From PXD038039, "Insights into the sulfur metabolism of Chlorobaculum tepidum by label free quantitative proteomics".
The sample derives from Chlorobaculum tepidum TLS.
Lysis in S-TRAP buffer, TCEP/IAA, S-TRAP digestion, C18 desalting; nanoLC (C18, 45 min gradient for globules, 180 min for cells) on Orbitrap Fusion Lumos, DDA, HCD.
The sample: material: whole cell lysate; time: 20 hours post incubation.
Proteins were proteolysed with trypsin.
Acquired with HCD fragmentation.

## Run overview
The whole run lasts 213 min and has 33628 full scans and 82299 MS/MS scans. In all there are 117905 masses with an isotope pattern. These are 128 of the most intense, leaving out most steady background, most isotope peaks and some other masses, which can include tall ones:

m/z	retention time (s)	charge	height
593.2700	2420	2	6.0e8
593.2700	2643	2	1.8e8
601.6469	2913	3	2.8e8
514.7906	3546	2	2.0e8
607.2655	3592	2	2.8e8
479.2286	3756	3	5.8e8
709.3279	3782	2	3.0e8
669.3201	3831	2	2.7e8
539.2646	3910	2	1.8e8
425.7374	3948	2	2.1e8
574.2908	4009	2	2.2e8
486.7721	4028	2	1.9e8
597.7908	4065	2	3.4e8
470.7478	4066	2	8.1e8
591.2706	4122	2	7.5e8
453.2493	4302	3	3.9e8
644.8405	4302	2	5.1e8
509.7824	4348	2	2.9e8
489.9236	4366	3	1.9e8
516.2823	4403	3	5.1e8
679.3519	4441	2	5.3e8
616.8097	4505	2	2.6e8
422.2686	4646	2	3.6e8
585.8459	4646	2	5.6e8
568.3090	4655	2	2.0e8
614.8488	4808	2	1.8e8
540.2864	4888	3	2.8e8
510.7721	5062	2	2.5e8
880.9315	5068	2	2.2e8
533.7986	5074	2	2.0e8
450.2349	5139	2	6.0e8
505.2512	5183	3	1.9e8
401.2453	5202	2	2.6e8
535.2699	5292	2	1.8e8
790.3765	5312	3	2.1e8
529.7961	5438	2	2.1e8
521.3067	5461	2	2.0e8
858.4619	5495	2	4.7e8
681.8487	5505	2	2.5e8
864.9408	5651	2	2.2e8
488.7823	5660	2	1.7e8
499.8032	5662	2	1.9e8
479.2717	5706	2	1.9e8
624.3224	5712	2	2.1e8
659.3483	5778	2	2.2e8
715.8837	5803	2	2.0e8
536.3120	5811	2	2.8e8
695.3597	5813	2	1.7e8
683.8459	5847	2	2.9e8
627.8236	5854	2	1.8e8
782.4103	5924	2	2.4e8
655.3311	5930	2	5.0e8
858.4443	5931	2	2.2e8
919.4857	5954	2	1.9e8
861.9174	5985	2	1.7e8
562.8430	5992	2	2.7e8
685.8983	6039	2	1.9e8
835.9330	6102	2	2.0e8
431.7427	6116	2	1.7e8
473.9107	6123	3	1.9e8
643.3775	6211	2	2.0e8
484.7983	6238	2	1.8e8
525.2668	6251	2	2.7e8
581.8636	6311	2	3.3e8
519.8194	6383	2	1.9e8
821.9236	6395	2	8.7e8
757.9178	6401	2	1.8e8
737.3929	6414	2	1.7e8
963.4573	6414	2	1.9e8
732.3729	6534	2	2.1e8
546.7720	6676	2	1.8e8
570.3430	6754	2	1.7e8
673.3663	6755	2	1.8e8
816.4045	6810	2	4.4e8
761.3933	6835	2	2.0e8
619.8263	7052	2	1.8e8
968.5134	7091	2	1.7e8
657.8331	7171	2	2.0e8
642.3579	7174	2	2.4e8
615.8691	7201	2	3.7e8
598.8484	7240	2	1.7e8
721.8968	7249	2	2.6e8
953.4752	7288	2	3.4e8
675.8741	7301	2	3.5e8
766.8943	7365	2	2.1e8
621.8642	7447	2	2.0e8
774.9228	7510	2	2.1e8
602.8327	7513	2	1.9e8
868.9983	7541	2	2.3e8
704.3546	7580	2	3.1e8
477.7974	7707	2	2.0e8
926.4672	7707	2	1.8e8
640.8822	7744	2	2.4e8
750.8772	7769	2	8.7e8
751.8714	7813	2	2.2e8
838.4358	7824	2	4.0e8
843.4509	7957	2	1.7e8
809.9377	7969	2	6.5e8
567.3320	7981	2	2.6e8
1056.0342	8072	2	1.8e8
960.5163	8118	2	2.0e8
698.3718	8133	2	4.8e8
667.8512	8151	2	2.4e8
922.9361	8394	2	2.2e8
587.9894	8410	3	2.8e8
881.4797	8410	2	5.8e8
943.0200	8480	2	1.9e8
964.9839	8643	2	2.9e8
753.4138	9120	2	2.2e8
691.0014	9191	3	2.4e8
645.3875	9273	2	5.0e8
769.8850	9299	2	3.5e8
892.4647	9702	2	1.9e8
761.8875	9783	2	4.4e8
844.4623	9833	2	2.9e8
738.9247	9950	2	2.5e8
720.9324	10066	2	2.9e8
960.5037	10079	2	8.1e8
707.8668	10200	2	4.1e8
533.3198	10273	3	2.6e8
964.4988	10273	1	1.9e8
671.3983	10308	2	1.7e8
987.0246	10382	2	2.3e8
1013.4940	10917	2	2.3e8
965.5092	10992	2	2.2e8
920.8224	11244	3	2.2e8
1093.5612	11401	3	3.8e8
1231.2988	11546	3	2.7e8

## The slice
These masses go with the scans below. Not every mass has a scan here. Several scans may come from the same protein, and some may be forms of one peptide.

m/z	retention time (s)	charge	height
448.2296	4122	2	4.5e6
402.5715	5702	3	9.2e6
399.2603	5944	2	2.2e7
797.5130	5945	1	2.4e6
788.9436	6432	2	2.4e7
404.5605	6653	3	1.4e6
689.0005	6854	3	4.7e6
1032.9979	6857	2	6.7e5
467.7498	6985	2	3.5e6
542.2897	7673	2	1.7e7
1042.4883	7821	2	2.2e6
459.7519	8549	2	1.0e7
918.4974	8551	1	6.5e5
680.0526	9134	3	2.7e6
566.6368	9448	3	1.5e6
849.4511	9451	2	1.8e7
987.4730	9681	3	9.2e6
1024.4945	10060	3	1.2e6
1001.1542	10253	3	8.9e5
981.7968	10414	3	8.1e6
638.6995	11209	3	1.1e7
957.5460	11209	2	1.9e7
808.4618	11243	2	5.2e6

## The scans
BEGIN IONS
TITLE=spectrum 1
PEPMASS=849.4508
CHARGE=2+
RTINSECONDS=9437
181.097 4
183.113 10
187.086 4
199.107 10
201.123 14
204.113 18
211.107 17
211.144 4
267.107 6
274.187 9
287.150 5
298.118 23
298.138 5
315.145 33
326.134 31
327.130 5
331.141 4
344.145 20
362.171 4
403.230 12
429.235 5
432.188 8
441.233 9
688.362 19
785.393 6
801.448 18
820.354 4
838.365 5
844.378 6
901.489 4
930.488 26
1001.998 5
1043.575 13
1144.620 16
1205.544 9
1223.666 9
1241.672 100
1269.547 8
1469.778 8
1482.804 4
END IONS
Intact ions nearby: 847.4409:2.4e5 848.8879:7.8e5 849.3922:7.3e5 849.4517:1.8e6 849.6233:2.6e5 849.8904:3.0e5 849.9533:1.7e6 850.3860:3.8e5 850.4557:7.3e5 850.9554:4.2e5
Peaks accounted for: y2+ +VR 274.19; y3+ +E 403.23; y6+ +GLD 688.36; y7+ +I 801.45; y8+ +E 930.49; y9+ +I 1043.58; y10+ +T 1144.62; y11+ +P 1241.67; y13+ +DL 1469.78; b3+ +EVD 344.15; y11-H2O+ 1223.67; b2-H2O+ 211.11; b3-H2O+ 326.13; a2+ 201.12; int(PT-H2O) 181.10; int(PT) 199.11; int(LP) 211.14; int(PTIE) 441.23
Matches:
1) EVDLPTIEIGLDEVR (very high, 99%)
From: Transcription termination/antitermination protein NusA (nusA, Q8KFT2)

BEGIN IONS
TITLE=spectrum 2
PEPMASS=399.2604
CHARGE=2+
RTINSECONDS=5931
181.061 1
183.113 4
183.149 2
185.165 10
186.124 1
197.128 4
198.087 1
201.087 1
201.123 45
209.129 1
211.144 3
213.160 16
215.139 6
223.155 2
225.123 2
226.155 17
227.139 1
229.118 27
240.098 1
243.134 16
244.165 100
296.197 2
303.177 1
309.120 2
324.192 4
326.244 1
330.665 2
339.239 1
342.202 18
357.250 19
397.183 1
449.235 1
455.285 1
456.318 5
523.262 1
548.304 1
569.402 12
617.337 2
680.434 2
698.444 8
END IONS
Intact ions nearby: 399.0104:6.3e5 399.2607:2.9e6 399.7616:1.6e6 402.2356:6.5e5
Peaks accounted for: y2+ +PK 244.17; y3+ +L 357.25; y4+ +V 456.32; y5+ +L 569.40; y6+ +E 698.44; b2+ +VE 229.12; b3+ +L 342.20; y2-H2O+ 226.16; y2-NH3+ 227.14; y3-H2O+ 339.24; y6-H2O+ 680.43; b3-H2O+ 324.19; a2+ 201.12; int(LP-CO) 183.15; int(LV-CO) 185.17; int(LP) 211.14; int(LV) 213.16; int(EL-CO) 215.14; int(EL-H2O) 225.12; int(EL) 243.13; int(LVL) 326.24; int(ELVL) 455.29
Matches:
1) VELVLPK (very high, 99%)
From: Transcription termination/antitermination protein NusA (nusA, Q8KFT2)

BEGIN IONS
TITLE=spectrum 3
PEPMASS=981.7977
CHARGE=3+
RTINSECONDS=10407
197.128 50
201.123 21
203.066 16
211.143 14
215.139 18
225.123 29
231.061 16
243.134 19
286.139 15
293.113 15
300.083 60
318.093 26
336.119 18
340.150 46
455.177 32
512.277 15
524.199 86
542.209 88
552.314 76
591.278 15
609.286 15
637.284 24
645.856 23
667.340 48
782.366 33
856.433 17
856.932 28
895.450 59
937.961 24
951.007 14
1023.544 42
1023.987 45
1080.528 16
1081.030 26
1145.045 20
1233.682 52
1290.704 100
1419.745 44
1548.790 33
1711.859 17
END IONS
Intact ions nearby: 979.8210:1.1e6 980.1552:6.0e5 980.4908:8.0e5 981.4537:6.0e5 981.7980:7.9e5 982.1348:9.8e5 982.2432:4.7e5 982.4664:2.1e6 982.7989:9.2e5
Peaks accounted for: y4+ 552.31; y5+ +D 667.34; y6+ +D 782.37; y7+ +L 895.45; y8+ +K 1023.54; y8++ 512.28; y10+ +PI 1233.68; y11+ +G 1290.70; y11++ 645.86; y12+ +E 1419.75; y13+ +E 1548.79; y14+ +Y 1711.86; y14++ 856.43; y15++ +Y 937.96; y17++ +GD 1023.99; y18++ +L 1080.53; y19++ +E 1145.05; b2+ +(-17.03)-QI 225.12; b3+ +D 340.15; b4+ +D 455.18; b5+ +S 542.21; b5-H2O+ 524.20; b6-H2O+ 637.28; a2+ 197.13; int(SL) 201.12; int(DS) 203.07; int(PI) 211.14; int(LT) 215.14; int(DD) 231.06; int(LE) 243.13; int(LGD) 286.14; int(YE) 293.11; int(DDS-H2O) 300.08; int(DDS) 318.09; int(GDY) 336.12; y14++ isotope 856.93; y18++ isotope 1081.03
Matches:
1) (-17.03)-QIDDSLELGDYYEEGPIKLDDYLTR (very high, 99%)
From: Transcription termination/antitermination protein NusA (nusA, Q8KFT2)

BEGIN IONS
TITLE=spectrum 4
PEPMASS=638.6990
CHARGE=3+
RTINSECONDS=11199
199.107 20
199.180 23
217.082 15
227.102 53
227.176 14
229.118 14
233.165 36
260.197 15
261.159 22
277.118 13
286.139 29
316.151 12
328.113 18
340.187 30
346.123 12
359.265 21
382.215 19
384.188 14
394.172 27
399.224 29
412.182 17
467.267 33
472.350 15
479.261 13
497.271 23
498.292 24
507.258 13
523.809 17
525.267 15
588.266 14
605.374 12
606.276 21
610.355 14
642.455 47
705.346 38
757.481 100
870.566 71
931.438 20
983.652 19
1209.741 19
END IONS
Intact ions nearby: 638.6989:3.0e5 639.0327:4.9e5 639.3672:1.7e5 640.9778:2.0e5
Peaks accounted for: y2+ +IK 260.20; y3+ +V 359.27; y4+ +I 472.35; y6+ +GL 642.46; y7+ +D 757.48; y8+ +L 870.57; y9+ +I 983.65; y11+ +PE 1209.74; y11++ 605.37; b2+ +LF 261.16; b5+ +ESE 606.28; b6+ +V 705.35; b8+ +PE 931.44; b5-H2O+ 588.27; a2+ 233.17; int(PE-CO) 199.11; int(IL-CO) 199.18; int(ES) 217.08; int(PE) 227.10; int(IL) 227.18; int(EV) 229.12; int(FE) 277.12; int(LDG) 286.14; int(SEV) 316.15; int(ESE-H2O) 328.11; int(PEI) 340.19; int(ESE) 346.12; int(ILDG) 399.22
Matches:
1) LFESEVPEILDGLIVIK (very high, 99%)
From: Transcription termination/antitermination protein NusA (nusA, Q8KFT2)

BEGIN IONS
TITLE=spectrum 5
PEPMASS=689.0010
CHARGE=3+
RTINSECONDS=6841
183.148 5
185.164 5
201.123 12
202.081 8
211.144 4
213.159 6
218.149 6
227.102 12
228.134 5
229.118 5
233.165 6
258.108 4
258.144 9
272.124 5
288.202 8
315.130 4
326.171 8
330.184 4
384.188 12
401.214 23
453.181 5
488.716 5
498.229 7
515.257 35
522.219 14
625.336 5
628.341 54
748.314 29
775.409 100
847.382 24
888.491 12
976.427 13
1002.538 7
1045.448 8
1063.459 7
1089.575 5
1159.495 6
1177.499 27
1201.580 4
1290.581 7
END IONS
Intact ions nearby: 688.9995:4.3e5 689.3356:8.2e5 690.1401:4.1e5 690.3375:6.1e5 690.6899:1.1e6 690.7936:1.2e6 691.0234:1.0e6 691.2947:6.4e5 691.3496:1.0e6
Peaks accounted for: y3+ +PER 401.21; y4+ +N 515.26; y5+ +I 628.34; y6+ +F 775.41; y7+ +I 888.49; y8+ +N 1002.54; y9+ +S 1089.58; b4+ 522.22; b6+ +PE 748.31; b7+ +V 847.38; b8+ +E 976.43; b8++ 488.72; b9+ +S 1063.46; b10+ +N 1177.50; b11+ +I 1290.58; y3-NH3+ 384.19; y4-NH3+ 498.23; y10-NH3+ 1201.58; b2-NH3+ 227.10; b9-H2O+ 1045.45; b10-H2O+ 1159.50; int(EV-CO) 201.12; int(SN) 202.08; int(NI) 228.13; int(EV) 229.12; int(PEV) 326.17
Matches:
1) KDYDPEVESNIFINPER (very high, 99%)
From: Transcription termination/antitermination protein NusA (nusA, Q8KFT2)

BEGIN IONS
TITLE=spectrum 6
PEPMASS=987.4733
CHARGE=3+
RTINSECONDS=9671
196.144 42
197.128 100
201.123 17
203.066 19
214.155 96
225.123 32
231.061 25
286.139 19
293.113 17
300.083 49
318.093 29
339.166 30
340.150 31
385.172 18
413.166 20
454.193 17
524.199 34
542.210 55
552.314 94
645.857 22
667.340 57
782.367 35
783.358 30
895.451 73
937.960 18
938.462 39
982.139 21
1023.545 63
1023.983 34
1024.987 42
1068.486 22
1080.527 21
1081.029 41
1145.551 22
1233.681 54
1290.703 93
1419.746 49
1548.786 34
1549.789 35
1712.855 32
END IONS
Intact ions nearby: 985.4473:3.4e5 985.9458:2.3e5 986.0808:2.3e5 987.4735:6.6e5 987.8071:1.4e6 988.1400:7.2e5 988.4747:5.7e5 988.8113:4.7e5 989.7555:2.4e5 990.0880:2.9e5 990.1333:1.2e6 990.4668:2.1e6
Compared with scan 3, the neutral mass is about 17.03 Da heavier. Shared peaks include that scan's y10+, y11+, y11++, y12+, y13+, y15++, y17++ and y18++.
Peaks accounted for: y4+ 552.31; y5+ +D 667.34; y6+ +D 782.37; y7+ +L 895.45; y8+ +K 1023.55; y10+ +PI 1233.68; y11+ +G 1290.70; y11++ 645.86; y12+ +E 1419.75; y13+ +E 1548.79; y15++ +YY 937.96; y17++ +GD 1023.98; y18++ +L 1080.53; b2-NH3+ 225.12; b3-H2O+ 339.17; b3-NH3+ 340.15; b4-H2O+ 454.19; b5-NH3+ 542.21; b7-H2O+ 783.36; b10-H2O+ 1068.49; b19-H2O++ 1081.03; a2+ 214.16; int(SL) 201.12; int(DS) 203.07; int(DD) 231.06; int(LGD) 286.14; int(YE) 293.11; int(DDS-H2O) 300.08; int(DDS) 318.09; int(EEGP) 413.17; y15++ isotope 938.46; y13+ isotope 1549.79
Matches:
1) QIDDSLELGDYYEEGPIKLDDYLTR (very high, 99%)
From: Transcription termination/antitermination protein NusA (nusA, Q8KFT2)

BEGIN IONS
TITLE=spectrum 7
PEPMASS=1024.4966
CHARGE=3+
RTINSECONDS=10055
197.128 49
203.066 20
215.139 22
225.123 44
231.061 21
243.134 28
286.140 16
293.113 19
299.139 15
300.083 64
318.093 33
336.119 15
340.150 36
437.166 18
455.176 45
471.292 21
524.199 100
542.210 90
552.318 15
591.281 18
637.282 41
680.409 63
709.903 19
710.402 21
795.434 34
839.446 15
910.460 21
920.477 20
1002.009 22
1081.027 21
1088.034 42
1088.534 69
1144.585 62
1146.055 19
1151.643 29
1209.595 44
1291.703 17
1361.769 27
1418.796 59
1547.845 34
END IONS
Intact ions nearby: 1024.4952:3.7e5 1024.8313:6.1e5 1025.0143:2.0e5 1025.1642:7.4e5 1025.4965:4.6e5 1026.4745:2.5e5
Compared with scan 3, the neutral mass is about 128.10 Da heavier. The peaks in common include scan 3's b2+, b3+, b4+ and b5+. Moved by the same mass: scan 3's y4+ to 680.41 (y5+ here), y5+ to 795.43 (y6+ here), y6+ to 910.46 (y7+ here), y8+ to 1151.64 (y9+ here), y10+ to 1361.77 (y11+ here).
Peaks accounted for: y5+ 680.41; y6+ +D 795.43; y7+ +D 910.46; y9+ +KL 1151.64; y11+ +PI 1361.77; y12+ +G 1418.80; y12++ 709.90; y13+ +E 1547.85; y15++ +YE 920.48; y16++ +Y 1002.01; y18++ +GD 1088.03; b2+ +(-17.03)-QI 225.12; b3+ +D 340.15; b4+ +D 455.18; b5+ +S 542.21; b4-H2O+ 437.17; b5-H2O+ 524.20; b6-H2O+ 637.28; a2+ 197.13; int(DS) 203.07; int(LT) 215.14; int(DD) 231.06; int(LE) 243.13; int(LGD) 286.14; int(YE) 293.11; int(DDS-H2O) 300.08; int(DDS) 318.09; int(GDY) 336.12; y12++ isotope 710.40; y18++ isotope 1088.53
Matches:
1) (-17.03)-QIDDSLELGDYYEEGPIKLDDYLTRK (very high, 99%)
From: Transcription termination/antitermination protein NusA (nusA, Q8KFT2)

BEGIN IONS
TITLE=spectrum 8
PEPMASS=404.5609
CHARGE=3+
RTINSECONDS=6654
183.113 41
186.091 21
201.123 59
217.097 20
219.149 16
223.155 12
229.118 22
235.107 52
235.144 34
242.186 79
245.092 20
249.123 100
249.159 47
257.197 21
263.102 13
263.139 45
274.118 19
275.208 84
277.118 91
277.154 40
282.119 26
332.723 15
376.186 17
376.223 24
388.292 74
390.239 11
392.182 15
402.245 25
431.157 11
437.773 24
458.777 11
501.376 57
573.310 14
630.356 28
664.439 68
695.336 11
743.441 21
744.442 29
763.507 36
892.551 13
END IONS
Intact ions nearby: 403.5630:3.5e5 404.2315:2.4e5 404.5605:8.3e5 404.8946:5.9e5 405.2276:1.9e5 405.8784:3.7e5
Peaks accounted for: y2+ +KK 275.21; y3+ +L 388.29; y4+ +I 501.38; y5+ +Y 664.44; y5++ 332.72; y6+ +V 763.51; y7+ +E 892.55; y2-H2O+ 257.20; y7-H2O++ 437.77; b4-H2O+ 431.16; int(FEV) 376.19; int(VYI) 376.22; int(YIL) 390.24; int(EVY) 392.18
Matches:
1) GDFEVYILKK (very high, 99%)
From: Transcription termination/antitermination protein NusA (nusA, Q8KFT2)

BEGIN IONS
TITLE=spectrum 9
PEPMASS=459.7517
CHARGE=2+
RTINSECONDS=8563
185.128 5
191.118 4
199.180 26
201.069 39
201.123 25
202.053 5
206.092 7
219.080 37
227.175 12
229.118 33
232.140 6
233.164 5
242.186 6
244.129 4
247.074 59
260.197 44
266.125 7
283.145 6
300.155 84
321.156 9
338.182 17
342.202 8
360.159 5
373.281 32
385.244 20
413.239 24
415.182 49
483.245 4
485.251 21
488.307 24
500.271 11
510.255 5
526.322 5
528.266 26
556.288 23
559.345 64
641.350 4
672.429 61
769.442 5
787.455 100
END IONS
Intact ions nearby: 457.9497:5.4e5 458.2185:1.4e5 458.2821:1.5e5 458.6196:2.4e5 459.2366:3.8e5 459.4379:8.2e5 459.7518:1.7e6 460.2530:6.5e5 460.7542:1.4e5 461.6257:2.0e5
Peaks accounted for: y2+ +LK 260.20; y3+ +L 373.28; y4+ +D 488.31; y5+ +A 559.35; y6+ +I 672.43; y7+ +D 787.46; b2+ +MD 247.07; b3+ +I 360.16; y2-H2O+ 242.19; y7-H2O+ 769.44; a2+ 219.08; int(IA) 185.13; int(LL-CO) 199.18; int(DI-CO) 201.12; int(LL) 227.18; int(DI) 229.12; int(DIA) 300.16; int(DLL) 342.20; int(IADL) 413.24; int(DIAD) 415.18
Matches:
1) MDIADLLK (very high, 99%)
From: Transcription termination/antitermination protein NusA (nusA, Q8KFT2)

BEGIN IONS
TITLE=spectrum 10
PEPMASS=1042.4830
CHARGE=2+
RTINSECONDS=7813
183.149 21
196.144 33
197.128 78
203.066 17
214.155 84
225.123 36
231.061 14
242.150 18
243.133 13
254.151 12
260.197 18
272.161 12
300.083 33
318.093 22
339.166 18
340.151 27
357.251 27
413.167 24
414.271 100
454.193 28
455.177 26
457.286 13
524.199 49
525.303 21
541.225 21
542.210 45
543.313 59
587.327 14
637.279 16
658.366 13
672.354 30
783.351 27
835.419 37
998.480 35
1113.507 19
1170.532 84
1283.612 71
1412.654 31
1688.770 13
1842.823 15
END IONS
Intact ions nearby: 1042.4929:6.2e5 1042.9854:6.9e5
Peaks accounted for: y2+ +IK 260.20; y3+ +P 357.25; y4+ +G 414.27; y5+ +E 543.31; y6+ +E 672.35; y7+ +Y 835.42; y8+ +Y 998.48; y9+ +D 1113.51; y10+ +G 1170.53; y11+ +L 1283.61; y12+ +E 1412.65; y16+ 1842.82; b2+ +QI 242.15; y5-H2O+ 525.30; b2-NH3+ 225.12; b3-H2O+ 339.17; b3-NH3+ 340.15; b4-H2O+ 454.19; b4-NH3+ 455.18; b5-H2O+ 541.23; b5-NH3+ 542.21; b7-H2O+ 783.35; a2+ 214.16; int(DS) 203.07; int(DD) 231.06; int(LE) 243.13; int(DDS-H2O) 300.08; int(DDS) 318.09; int(EEGP) 413.17
Matches:
1) QIDDSLELGDYYEEGPIK (high, 90%)
From: Transcription termination/antitermination protein NusA (nusA, Q8KFT2)

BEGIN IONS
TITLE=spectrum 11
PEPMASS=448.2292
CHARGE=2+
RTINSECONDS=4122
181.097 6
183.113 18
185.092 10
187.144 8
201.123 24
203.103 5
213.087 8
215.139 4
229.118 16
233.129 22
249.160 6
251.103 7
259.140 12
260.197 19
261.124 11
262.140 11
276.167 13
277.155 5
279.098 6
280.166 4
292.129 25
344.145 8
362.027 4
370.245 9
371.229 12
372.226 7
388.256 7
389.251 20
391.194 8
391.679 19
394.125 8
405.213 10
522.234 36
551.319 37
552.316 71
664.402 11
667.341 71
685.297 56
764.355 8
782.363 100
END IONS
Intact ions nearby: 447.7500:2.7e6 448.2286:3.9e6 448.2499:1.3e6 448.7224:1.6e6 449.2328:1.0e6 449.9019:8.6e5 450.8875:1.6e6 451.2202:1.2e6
Relative to scan 6, this peptide measures about 2064.95 Da lighter. Shared peaks include scan 6's y4+, y5+ and y6+.
Peaks accounted for: y2+ +TR 276.17; y3+ +L 389.25; y4+ +Y 552.32; y5+ +D 667.34; y6+ +D 782.36; b2+ +LD 229.12; b3+ +D 344.15; y2-NH3+ 259.14; y3-NH3+ 372.23; y6-H2O+ 764.36; a2+ 201.12; int(LT-CO) 187.14; int(LT) 215.14; int(YL-CO) 249.16; int(DY-CO) 251.10; int(YL) 277.16; int(DY) 279.10; int(DDY) 394.13
Matches:
1) LDDYLTR (very high, 99%)
From: Transcription termination/antitermination protein NusA (nusA, Q8KFT2)

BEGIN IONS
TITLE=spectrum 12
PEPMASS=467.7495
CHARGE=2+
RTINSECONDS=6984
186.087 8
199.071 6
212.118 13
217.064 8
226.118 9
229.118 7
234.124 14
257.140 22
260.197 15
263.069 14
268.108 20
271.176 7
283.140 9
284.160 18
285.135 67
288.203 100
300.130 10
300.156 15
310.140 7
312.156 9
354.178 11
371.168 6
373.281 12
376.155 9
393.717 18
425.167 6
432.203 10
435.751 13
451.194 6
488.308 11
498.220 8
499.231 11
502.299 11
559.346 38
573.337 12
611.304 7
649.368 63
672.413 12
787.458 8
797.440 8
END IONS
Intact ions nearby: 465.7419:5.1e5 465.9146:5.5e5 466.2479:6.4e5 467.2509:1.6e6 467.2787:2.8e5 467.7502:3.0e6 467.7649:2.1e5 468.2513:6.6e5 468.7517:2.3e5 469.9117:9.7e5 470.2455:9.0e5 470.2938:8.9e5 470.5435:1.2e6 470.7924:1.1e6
Against scan 9, the neutral mass is about 16.00 Da heavier. Recurring here: that scan's y2+, y3+, y4+, y5+ and y7+. Shifted by that mass: scan 9's b2+ to 263.07, b3+ to 376.16.
Peaks accounted for: y2+ +LK 260.20; y3+ +L 373.28; y4+ +D 488.31; y5+ +A 559.35; y7+ +DI 787.46; b2+ +M(+15.99)D 263.07; b3+ +I 376.16; b2-CH4SO+ 199.07; b3-CH4SO+ 312.16; b5-CH4SO+ 498.22; b6-CH4SO+ 611.30; parent-CH4SO++ 435.75
Matches:
1) M(+15.99)DIADLLK (very high, 99%)
From: Transcription termination/antitermination protein NusA (nusA, Q8KFT2)

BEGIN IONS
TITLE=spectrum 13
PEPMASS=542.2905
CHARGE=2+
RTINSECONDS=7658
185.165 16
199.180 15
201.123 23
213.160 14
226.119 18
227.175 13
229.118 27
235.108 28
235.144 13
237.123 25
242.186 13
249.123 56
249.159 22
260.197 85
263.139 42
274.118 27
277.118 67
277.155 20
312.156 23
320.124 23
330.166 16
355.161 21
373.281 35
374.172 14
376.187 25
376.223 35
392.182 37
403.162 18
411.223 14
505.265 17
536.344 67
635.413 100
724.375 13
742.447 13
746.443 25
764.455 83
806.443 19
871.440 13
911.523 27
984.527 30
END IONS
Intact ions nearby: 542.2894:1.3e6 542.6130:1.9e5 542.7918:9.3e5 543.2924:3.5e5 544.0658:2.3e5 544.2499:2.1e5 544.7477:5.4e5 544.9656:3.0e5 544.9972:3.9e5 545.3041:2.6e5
Relative to scan 8, this peptide measures about 128.09 Da lighter. Shifted by that mass: that scan's y3+ to 260.20 (y2+ here), y4+ to 373.28 (y3+ here), y5+ to 536.34 (y4+ here), y6+ to 635.41 (y5+ here), y7+ to 764.46 (y6+ here).
Peaks accounted for: y2+ +LK 260.20; y3+ +I 373.28; y4+ +Y 536.34; y5+ +V 635.41; y6+ +E 764.46; y7+ +F 911.52; b3+ +GDF 320.12; y2-H2O+ 242.19; y6-H2O+ 746.44; y8-NH3++ 505.27; int(EVY-H2O) 374.17; int(FEV) 376.19; int(VYI) 376.22; int(EVY) 392.18
Matches:
1) GDFEVYILK (very high, 99%)
From: Transcription termination/antitermination protein NusA (nusA, Q8KFT2)

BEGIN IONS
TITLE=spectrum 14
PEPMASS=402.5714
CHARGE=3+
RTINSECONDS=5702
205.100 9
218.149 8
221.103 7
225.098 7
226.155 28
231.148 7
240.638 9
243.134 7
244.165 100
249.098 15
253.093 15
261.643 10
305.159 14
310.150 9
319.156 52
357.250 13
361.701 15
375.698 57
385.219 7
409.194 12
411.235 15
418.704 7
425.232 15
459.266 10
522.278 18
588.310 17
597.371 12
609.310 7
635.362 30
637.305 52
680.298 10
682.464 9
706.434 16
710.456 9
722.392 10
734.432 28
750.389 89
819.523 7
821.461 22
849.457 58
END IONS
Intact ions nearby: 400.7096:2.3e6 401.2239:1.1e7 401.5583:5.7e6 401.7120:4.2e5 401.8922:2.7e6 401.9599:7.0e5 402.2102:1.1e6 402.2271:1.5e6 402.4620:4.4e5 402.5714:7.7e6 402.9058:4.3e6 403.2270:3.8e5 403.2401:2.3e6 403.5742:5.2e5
Relative to scan 2, the neutral mass is about 408.19 Da heavier. Recurring here: that scan's y2+ and y3+. Shifted by that mass: that scan's b2+ to 637.31 (b5+ here), b3+ to 750.39 (b6+ here).
Peaks accounted for: y2+ +PK 244.17; y3+ +L 357.25; b2+ +DH 253.09; b3+ +R 409.19; b3++ 205.10; b5+ +VE 637.31; b5++ 319.16; b6+ +L 750.39; b6++ 375.70; b7+ +V 849.46; b7++ 425.23; y2-H2O+ 226.16; b5-H2O++ 310.15; a2+ 225.10; a5+ 609.31; a6+ 722.39; a7+ 821.46; int(EL) 243.13; int(RVE) 385.22; int(HRVE) 522.28
Matches:
1) DHRVELVLPK (very high, 99%)
From: Transcription termination/antitermination protein NusA (nusA, Q8KFT2)

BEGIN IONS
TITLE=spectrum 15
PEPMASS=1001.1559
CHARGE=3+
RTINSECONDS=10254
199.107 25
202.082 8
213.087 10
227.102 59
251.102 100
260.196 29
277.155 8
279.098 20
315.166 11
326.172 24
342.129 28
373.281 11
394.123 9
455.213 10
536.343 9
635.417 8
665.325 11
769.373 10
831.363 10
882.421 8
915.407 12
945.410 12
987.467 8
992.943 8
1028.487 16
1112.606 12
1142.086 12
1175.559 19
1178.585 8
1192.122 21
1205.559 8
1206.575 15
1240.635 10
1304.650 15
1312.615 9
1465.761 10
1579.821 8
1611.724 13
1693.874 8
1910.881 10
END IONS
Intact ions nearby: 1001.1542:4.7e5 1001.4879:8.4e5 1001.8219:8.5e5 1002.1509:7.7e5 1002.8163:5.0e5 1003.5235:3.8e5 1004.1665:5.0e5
Compared with scan 13, the neutral mass is about 1917.88 Da heavier. Recurring here: that scan's y2+, y3+, y4+ and y5+.
Peaks accounted for: y2+ +LK 260.20; y3+ +I 373.28; y4+ +Y 536.34; y5+ +V 635.42; y12+ 1465.76; y13+ +N 1579.82; y19++ 1142.09; y22++ +PEV 1304.65; b2+ +DY 279.10; b3+ +D 394.12; a2+ 251.10; int(SNI) 315.17; int(PEV) 326.17; int(DPE) 342.13; int(PEVE) 455.21
Matches:
1) DYDPEVESNIFINPERGDFEVYILK (high, 90%)
From: Transcription termination/antitermination protein NusA (nusA, Q8KFT2)

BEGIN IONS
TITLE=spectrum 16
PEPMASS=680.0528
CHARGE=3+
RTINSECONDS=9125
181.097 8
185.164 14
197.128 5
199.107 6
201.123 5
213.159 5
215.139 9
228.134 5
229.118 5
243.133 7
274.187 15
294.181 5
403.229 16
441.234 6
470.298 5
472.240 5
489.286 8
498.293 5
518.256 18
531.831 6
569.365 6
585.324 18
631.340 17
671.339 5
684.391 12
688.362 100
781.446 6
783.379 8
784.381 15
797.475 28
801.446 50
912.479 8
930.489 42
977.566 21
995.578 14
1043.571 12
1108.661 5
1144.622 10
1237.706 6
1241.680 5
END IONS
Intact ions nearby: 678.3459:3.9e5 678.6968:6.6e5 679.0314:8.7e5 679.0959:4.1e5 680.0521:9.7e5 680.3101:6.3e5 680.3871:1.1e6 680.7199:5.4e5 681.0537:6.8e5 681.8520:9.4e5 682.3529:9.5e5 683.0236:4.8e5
Against scan 1, the neutral mass is about 340.25 Da heavier. Shared peaks include scan 1's y2+, y3+, y6+, y7+, y8+, y9+, y10+ and y11+. Moved by the same mass: scan 1's b3+ to 684.39 (b6+ here).
Peaks accounted for: y2+ +VR 274.19; y3+ +E 403.23; y4+ +D 518.26; y5+ +L 631.34; y6+ +G 688.36; y7+ +I 801.45; y8+ +E 930.49; y9+ +I 1043.57; y10+ +T 1144.62; y11+ +P 1241.68; b2+ +IV 213.16; b4+ +KE 470.30; b5+ +V 569.37; b6+ +D 684.39; b7+ +L 797.48; b9+ +PT 995.58; b9++ 498.29; b10+ +I 1108.66; b11+ +E 1237.71; y6-NH3+ 671.34; y8-H2O+ 912.48; b9-H2O+ 977.57; b9-H2O++ 489.29; a2+ 185.16; int(PT-H2O) 181.10; int(TI-H2O) 197.13; int(PT) 199.11; int(EV-CO) 201.12; int(TI) 215.14; int(EV) 229.12; int(IE) 243.13; int(PTIE) 441.23; int(KEVD) 472.24
Matches:
1) IVKEVDLPTIEIGLDEVR (very high, 99%)
From: Transcription termination/antitermination protein NusA (nusA, Q8KFT2)

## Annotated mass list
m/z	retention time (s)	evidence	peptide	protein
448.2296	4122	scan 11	LDDYLTR	nusA
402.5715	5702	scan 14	DHRVELVLPK	nusA
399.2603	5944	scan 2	VELVLPK	nusA
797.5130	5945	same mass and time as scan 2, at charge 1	VELVLPK	nusA
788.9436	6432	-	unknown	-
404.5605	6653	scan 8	GDFEVYILKK	nusA
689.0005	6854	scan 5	KDYDPEVESNIFINPER	nusA
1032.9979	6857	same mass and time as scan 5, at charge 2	KDYDPEVESNIFINPER	nusA
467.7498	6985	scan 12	M(+15.99)DIADLLK	nusA
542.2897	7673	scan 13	GDFEVYILK	nusA
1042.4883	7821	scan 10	QIDDSLELGDYYEEGPIK	nusA
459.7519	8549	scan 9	MDIADLLK	nusA
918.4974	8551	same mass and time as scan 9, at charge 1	MDIADLLK	nusA
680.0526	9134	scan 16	IVKEVDLPTIEIGLDEVR	nusA
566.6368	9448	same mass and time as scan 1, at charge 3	EVDLPTIEIGLDEVR	nusA
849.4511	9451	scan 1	EVDLPTIEIGLDEVR	nusA
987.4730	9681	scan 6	QIDDSLELGDYYEEGPIKLDDYLTR	nusA
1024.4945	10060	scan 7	(-17.03)-QIDDSLELGDYYEEGPIKLDDYLTRK	nusA
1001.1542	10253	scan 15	DYDPEVESNIFINPERGDFEVYILK	nusA
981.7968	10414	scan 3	(-17.03)-QIDDSLELGDYYEEGPIKLDDYLTR	nusA
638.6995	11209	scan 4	LFESEVPEILDGLIVIK	nusA
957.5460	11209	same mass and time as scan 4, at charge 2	LFESEVPEILDGLIVIK	nusA
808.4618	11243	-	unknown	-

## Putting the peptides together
- Scans 1, 2, 3, 4, 5, 6, 7, 8, 9, 10, 11, 12, 13, 14, 15 and 16: 14 peptides of Transcription termination/antitermination protein NusA (nusA, Q8KFT2). These scans cover residues 42-49, 58-128, 182-191 and 252-268 of its 521 residues.